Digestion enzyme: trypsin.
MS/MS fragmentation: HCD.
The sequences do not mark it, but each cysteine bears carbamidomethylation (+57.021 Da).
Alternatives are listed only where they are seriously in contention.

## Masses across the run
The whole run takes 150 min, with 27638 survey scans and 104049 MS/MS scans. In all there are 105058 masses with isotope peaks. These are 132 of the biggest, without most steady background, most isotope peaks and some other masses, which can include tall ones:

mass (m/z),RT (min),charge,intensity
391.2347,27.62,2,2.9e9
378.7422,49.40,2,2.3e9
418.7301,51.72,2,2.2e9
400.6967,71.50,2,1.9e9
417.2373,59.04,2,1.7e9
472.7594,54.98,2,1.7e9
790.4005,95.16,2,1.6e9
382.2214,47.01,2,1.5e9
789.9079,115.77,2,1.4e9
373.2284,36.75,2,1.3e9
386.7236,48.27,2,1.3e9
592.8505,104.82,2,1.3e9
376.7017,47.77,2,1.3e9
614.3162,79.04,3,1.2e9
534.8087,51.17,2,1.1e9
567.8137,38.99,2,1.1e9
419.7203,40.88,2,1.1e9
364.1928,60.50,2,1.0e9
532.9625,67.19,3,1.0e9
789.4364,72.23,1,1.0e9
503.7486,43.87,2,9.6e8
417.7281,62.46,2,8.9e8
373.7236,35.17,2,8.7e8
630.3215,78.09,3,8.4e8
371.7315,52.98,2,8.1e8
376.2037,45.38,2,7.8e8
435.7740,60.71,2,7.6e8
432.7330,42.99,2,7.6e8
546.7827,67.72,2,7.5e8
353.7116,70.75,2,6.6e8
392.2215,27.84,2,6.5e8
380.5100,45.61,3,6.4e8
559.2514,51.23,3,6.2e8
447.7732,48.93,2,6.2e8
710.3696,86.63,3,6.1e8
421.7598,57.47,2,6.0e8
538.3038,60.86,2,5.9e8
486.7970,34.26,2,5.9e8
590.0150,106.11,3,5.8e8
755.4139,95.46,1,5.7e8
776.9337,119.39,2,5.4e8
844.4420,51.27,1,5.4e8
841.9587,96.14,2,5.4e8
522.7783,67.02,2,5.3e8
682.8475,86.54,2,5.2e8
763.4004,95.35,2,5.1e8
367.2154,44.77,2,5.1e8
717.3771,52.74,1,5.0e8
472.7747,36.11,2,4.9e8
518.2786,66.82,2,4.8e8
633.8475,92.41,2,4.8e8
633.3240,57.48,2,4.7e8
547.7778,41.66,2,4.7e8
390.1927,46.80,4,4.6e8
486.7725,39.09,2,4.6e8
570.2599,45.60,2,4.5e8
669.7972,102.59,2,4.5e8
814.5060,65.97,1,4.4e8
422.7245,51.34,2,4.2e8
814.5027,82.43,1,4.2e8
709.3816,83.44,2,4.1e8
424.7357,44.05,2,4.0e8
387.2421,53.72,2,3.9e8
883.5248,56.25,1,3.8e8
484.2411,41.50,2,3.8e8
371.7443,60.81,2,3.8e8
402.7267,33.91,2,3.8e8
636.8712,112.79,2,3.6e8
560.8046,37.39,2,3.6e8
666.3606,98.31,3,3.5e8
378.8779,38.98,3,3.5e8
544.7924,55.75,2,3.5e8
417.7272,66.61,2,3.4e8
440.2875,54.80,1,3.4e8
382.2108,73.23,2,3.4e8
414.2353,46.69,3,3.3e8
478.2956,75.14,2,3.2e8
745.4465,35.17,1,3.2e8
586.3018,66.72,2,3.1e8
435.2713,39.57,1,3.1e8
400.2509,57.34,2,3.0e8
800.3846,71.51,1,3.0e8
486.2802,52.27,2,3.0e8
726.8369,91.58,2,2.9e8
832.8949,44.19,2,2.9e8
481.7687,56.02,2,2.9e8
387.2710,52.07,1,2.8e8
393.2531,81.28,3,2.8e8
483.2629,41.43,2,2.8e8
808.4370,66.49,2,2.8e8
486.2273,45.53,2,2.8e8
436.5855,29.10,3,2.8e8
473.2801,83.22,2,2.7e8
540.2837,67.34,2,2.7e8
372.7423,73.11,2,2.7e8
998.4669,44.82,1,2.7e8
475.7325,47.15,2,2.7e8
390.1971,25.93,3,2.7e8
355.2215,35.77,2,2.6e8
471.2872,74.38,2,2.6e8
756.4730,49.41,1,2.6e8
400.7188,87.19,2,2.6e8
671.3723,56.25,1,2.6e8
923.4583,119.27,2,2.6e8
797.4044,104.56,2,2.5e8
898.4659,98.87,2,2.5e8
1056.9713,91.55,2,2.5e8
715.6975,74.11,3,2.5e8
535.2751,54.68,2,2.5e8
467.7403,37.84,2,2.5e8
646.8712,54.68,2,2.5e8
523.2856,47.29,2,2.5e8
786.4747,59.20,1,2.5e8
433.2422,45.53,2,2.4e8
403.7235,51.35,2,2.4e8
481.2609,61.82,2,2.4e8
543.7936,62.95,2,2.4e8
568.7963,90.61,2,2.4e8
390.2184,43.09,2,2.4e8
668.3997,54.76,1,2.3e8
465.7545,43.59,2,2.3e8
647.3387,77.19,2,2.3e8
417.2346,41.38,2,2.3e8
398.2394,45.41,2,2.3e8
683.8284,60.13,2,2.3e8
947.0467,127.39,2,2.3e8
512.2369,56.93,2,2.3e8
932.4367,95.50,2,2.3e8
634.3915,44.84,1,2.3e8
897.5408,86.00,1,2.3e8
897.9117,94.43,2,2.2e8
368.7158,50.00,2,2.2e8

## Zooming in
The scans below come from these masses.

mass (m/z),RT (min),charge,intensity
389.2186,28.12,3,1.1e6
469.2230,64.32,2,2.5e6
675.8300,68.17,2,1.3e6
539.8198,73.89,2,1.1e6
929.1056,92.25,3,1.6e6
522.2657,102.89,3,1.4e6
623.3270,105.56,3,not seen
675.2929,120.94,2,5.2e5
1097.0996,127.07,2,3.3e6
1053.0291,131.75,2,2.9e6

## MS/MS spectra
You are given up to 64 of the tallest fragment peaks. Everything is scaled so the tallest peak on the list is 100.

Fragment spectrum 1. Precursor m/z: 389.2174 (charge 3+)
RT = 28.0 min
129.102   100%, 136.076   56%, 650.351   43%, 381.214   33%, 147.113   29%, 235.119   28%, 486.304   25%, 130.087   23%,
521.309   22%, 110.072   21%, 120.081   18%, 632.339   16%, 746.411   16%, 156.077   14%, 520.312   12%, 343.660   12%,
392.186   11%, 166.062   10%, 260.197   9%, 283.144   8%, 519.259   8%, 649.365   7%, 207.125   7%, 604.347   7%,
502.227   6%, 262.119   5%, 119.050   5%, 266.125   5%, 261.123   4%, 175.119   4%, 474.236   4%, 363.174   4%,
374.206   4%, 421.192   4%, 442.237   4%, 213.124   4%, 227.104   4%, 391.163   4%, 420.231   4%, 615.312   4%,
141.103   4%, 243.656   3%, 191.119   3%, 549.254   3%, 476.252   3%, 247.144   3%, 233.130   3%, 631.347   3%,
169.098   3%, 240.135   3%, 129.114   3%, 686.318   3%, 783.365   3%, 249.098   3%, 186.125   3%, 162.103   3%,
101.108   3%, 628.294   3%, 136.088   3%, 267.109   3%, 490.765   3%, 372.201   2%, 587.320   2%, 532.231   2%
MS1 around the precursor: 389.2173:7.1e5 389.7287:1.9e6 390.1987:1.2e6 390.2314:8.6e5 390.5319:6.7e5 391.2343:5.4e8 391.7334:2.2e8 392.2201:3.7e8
Likeliest peptide: GKPHPEPYLK - 99%
Peak assignments: y1 (147.113), y2 (260.197), y4 (520.312), y5 (649.365), y6 (746.411), y7^2 (442.237), y8^2 (490.765), b2 (186.125), b4 (420.231), b7^2 (372.201), y1-18 (129.102), y1-17 (130.087), y5-18 (631.347), y5-17 (632.339), b2-17 (169.098), internal PYL (374.206), imm(K) (101.108), imm(H) (110.072), imm(Y) (136.076)

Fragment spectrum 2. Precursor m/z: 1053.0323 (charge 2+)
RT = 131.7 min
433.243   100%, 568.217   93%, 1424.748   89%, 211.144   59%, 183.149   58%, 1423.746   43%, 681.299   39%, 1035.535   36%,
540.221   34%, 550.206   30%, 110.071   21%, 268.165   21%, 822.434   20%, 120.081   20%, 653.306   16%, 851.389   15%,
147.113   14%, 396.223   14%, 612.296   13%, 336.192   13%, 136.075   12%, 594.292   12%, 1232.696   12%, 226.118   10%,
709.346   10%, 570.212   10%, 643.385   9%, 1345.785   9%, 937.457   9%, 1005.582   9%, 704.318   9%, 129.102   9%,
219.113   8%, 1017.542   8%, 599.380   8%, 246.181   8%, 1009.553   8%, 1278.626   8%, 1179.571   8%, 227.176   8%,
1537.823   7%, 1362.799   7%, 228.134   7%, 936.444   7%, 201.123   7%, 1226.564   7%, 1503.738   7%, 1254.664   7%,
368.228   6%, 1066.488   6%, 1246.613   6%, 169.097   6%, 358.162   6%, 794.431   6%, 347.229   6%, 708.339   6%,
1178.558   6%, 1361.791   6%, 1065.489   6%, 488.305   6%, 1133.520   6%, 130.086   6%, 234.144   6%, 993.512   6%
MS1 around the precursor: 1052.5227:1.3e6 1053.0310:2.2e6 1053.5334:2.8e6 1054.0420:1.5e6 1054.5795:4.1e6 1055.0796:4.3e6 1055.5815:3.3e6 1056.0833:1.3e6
Likeliest peptide: AFIDEQFPQGISEPIPLGF - 85%
Peak assignments: y3 (336.192), y4 (433.243), y6 (643.385), y12 (1254.664), b2 (219.113), b6 (704.318), b7 (851.389), b10 (1133.520), b11 (1246.613), imm(F) (120.081)

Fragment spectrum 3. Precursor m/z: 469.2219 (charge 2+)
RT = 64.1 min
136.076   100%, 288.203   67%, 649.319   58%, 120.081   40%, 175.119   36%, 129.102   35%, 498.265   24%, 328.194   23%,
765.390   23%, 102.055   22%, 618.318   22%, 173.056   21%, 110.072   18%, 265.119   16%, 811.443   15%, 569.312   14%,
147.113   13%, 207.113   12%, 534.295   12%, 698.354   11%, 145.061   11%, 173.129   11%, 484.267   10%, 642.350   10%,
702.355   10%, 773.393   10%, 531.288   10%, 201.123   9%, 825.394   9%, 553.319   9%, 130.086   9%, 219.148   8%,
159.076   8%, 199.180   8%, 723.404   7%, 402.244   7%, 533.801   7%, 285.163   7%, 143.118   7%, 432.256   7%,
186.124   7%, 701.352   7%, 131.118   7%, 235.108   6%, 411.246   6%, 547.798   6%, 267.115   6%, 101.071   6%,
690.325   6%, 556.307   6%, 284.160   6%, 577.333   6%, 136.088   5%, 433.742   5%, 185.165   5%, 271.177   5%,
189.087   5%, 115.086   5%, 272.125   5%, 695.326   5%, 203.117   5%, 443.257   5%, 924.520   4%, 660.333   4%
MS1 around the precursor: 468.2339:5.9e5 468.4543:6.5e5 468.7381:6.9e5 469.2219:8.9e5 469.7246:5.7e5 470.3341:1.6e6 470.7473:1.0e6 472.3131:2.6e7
Likeliest peptide: GDFSENIR - 99%
Peak assignments: y1 (175.119), y2 (288.203), y3 (402.244), y4 (531.288), y5 (618.318), y6 (765.390), b2 (173.056), y2-17 (271.177), a2 (145.061), imm(E) (102.055), imm(F) (120.081)

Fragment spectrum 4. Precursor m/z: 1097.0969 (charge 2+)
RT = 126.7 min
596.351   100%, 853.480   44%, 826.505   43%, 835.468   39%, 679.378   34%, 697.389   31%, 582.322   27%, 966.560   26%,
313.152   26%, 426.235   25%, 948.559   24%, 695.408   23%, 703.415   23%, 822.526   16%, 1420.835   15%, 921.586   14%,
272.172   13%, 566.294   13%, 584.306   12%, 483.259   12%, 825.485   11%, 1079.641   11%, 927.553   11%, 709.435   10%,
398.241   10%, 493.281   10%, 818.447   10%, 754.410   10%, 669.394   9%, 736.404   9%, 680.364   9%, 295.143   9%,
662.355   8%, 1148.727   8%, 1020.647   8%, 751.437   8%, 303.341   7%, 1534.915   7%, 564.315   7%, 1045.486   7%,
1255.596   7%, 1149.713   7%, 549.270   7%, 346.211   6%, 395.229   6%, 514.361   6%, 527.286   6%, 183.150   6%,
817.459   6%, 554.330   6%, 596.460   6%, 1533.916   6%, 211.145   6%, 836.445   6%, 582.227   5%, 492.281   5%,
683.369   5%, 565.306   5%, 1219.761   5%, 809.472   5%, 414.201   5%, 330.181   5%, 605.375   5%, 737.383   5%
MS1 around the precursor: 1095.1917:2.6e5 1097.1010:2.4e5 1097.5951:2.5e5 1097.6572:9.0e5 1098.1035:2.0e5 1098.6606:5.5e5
Likeliest peptide: DSIENTLSNAQVVLIPAGVPR - 99%
Peak assignments: y2 (272.172), y6 (596.351), y7 (709.435), y8 (822.526), y9 (921.586), y10 (1020.647), y11 (1148.727), y12 (1219.761), y14 (1420.835), y15 (1533.916), b10 (1045.486), y16-17^2 (809.472), b12-17 (1255.596), internal AQVV (398.241), y15 iso1 (1534.915)

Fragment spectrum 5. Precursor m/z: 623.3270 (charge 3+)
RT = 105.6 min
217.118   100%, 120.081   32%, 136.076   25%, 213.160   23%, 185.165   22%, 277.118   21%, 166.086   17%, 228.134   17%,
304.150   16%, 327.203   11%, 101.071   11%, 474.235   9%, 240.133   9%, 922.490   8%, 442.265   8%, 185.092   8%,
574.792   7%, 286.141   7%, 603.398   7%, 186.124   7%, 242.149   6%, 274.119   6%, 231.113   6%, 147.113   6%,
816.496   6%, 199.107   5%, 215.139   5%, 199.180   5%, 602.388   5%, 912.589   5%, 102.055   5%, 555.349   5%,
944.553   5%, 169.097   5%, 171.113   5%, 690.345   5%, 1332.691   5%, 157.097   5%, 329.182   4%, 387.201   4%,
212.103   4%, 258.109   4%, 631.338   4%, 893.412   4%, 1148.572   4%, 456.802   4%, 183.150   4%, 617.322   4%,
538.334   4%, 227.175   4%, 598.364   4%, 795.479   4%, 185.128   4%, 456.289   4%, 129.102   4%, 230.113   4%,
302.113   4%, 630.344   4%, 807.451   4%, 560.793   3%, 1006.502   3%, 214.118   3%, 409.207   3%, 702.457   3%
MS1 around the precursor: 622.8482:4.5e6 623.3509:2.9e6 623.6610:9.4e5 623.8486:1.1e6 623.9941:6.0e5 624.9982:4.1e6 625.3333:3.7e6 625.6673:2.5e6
Likeliest peptide: VQITRSFEATQ(+0.98)PVFDK with an M+1 precursor - 35%; or VQITRSFEATQPVFDK with an M+2 precursor - 15%
Either deamidation, or the instrument picked a heavier isotope.
Peak assignments under the best match: y1 (147.113), y3 (409.207), b2 (228.134), b4 (442.265), b5 (598.364), y1-18 (129.102), imm(Q) (101.071), imm(E) (102.055), imm(F) (120.081)

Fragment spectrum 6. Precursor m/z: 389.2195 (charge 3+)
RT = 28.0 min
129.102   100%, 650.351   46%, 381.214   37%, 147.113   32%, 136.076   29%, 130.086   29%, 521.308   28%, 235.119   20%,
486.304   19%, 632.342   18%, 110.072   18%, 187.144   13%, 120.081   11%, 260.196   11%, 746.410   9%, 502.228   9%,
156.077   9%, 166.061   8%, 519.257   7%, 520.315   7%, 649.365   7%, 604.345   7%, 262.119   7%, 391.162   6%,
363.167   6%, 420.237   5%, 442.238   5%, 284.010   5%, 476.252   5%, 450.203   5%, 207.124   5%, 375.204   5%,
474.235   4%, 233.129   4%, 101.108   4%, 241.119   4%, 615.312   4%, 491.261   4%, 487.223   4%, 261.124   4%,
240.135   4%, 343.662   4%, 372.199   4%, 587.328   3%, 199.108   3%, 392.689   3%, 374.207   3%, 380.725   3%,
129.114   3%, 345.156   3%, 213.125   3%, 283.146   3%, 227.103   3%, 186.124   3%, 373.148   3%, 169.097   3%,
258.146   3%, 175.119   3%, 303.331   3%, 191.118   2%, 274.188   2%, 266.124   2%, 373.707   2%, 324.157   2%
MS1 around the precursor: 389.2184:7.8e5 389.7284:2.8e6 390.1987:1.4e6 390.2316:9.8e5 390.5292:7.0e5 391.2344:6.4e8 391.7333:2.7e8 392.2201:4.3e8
The same precursor as scan 1 and at about the same time. The peaks in common include scan 1's b2, b4, b7^2, y1, y2, y4, y6 and y7^2.
Likeliest peptide: GKPHPEPYLK - 99%
Peak assignments: y1 (147.113), y2 (260.196), y4 (520.315), y6 (746.410), y6^2 (373.707), y7^2 (442.238), b2 (186.124), b4 (420.237), b7^2 (372.199), y1-18 (129.102), y1-17 (130.086), b2-17 (169.097), internal PEP (324.157), internal PYL (374.207), internal PEPY (487.223), imm(K) (101.108), imm(H) (110.072), imm(Y) (136.076)

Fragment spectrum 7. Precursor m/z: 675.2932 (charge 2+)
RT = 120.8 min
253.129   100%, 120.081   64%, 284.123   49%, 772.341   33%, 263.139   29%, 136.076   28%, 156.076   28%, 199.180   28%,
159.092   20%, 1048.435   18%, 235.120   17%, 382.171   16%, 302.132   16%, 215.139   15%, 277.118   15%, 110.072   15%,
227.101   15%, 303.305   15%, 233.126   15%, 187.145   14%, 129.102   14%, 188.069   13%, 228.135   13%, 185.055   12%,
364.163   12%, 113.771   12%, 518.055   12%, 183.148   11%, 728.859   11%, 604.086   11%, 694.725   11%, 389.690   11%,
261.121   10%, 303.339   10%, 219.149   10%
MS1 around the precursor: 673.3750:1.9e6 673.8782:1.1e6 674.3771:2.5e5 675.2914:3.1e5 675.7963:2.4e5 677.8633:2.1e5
Likeliest peptide: DSVFEFGWEPH - 99%
Peak assignments: y1 (156.076), y2 (253.129), y3 (382.171), y6 (772.341), b3 (302.132), y2-18 (235.120), y3-18 (364.163), b2-18 (185.055), b3-18 (284.123), internal EP (227.101), internal FE (277.118), imm(H) (110.072), imm(F) (120.081), imm(W) (159.092)

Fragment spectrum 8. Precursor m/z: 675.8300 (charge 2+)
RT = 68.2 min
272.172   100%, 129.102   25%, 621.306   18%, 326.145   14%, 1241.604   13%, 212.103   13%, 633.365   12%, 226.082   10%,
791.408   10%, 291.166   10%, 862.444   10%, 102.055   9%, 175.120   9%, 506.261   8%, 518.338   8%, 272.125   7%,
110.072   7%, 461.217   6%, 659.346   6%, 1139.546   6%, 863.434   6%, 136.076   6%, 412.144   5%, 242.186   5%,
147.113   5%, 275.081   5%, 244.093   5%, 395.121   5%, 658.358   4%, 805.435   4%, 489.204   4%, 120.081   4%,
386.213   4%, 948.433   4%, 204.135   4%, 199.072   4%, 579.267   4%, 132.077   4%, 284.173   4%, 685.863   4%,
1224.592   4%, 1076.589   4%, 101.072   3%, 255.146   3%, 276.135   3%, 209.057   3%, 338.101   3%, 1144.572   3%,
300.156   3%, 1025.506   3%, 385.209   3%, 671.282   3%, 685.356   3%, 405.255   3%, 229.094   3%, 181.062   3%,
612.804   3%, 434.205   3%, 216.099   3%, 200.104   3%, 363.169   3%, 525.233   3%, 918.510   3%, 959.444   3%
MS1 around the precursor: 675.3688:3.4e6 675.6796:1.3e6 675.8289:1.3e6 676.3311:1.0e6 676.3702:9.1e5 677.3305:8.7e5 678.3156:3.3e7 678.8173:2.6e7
Likeliest peptide: NCSAILLSETDK - 80%
Peak assignments: y1 (147.113), y5 (579.267), y7 (805.435), y8 (918.510), y10 (1076.589), b2 (275.081), y1-18 (129.102), imm(E) (102.055)

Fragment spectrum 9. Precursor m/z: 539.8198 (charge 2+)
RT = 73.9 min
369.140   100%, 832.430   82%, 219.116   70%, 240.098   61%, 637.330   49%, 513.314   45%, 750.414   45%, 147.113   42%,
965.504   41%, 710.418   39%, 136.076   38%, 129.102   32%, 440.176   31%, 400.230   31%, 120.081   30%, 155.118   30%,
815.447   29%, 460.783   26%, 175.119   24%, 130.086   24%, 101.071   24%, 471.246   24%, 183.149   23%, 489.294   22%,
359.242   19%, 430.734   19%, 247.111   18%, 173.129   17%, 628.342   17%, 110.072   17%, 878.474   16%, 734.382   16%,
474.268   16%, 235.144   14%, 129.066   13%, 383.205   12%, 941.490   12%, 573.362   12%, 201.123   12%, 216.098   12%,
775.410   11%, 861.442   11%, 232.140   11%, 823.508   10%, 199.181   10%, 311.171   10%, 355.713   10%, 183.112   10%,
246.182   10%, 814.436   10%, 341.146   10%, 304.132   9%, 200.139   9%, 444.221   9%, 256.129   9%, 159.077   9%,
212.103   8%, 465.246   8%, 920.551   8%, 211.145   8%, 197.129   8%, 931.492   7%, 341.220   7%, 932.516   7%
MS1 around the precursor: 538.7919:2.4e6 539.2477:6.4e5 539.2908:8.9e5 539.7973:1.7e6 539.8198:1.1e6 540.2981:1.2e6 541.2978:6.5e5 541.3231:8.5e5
Likeliest peptide: TGPIHLDVVK - 99%
Peak assignments: y1 (147.113), y2 (246.182), y5 (573.362), y6 (710.418), y6^2 (355.713), y7 (823.508), y8 (920.551), y8^2 (460.783), y9^2 (489.294), b2 (159.077), b3 (256.129), b7 (734.382), b9 (932.516), y1-18 (129.102), y1-17 (130.086), b8-18 (815.447), internal HLDV (465.246), imm(H) (110.072)

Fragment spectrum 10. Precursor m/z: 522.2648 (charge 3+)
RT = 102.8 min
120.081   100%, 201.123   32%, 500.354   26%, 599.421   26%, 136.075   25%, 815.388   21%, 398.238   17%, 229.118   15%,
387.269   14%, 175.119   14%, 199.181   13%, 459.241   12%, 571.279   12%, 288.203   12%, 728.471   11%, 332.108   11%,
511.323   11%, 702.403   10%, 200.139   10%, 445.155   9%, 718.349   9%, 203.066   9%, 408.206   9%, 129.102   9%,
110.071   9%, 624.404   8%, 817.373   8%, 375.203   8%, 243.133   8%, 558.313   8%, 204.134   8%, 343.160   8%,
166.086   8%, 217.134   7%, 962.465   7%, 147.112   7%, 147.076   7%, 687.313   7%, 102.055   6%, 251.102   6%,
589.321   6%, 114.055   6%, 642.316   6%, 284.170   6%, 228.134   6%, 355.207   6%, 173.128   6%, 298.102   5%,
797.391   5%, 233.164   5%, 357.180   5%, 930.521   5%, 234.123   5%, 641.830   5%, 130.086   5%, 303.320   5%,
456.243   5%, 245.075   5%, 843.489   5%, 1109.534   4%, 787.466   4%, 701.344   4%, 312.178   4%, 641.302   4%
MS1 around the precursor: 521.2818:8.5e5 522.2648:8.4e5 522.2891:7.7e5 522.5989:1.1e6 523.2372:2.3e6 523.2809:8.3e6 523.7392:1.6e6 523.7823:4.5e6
Likeliest peptide: VENLFFPFTDAHK - 99%
Peak assignments: y1 (147.112), y2 (284.170), y3 (355.207), y5 (571.279), y6 (718.349), y7^2 (408.206), y8 (962.465), y9 (1109.534), b2 (229.118), b3 (343.160), b4 (456.243), y1-18 (129.102), y1-17 (130.086), y7-18 (797.391), a2 (201.123), internal NLF (375.203), imm(E) (102.055), imm(H) (110.071), imm(F) (120.081)

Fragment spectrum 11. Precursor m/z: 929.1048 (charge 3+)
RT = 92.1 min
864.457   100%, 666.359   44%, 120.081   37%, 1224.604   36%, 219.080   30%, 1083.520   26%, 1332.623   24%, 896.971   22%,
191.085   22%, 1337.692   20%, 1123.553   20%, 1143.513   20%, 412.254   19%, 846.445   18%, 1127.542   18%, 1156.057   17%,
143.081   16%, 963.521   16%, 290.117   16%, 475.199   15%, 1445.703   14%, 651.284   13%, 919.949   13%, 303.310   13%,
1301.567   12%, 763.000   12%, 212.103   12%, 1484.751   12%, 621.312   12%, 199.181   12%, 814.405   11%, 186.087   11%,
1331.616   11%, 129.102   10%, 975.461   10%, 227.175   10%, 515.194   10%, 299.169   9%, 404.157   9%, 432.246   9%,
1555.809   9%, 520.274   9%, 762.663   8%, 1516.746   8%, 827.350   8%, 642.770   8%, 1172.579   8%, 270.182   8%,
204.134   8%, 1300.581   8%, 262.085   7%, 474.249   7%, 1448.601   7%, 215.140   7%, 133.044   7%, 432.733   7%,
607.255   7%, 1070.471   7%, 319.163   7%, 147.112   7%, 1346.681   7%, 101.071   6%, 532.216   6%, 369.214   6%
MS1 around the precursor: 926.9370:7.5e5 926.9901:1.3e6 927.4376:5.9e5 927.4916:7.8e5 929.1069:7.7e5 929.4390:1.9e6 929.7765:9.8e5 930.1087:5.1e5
Likeliest peptide: SMANAGPNTNGSQAFITCVPTPHLDGK - 99%
Peak assignments: y1 (147.112), y2 (204.134), y3 (319.163), y4 (432.246), y6 (666.359), y8 (864.457), y8^2 (432.733), y9 (963.521), y10 (1123.553), y11 (1224.604), y12 (1337.692), y13 (1484.751), y14 (1555.809), y21^2 (1127.542), y22^2 (1156.057), b2 (219.080), b3 (290.117), b4 (404.157), b5 (475.199), b6 (532.216), b14 (1301.567), b15 (1448.601), y1-18 (129.102), y8-18 (846.445), b6-17 (515.194), b9-17 (827.350), a2 (191.085), internal AN (186.087), internal PN (212.103), internal IT (215.140), internal TC (262.085), imm(Q) (101.071), imm(F) (120.081), imm(C(cam)) (133.044)

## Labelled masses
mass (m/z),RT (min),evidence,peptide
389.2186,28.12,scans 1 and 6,GKPHPEPYLK
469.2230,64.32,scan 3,GDFSENIR
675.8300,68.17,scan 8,NCSAILLSETDK (uncertain)
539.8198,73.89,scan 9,TGPIHLDVVK
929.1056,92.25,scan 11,SMANAGPNTNGSQAFITCVPTPHLDGK
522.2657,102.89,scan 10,VENLFFPFTDAHK
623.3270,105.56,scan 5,VQITRSFEATQ(+0.98)PVFDK with an M+1 precursor (only a guess)
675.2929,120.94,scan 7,DSVFEFGWEPH
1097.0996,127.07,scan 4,DSIENTLSNAQVVLIPAGVPR
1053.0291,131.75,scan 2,AFIDEQFPQGISEPIPLGF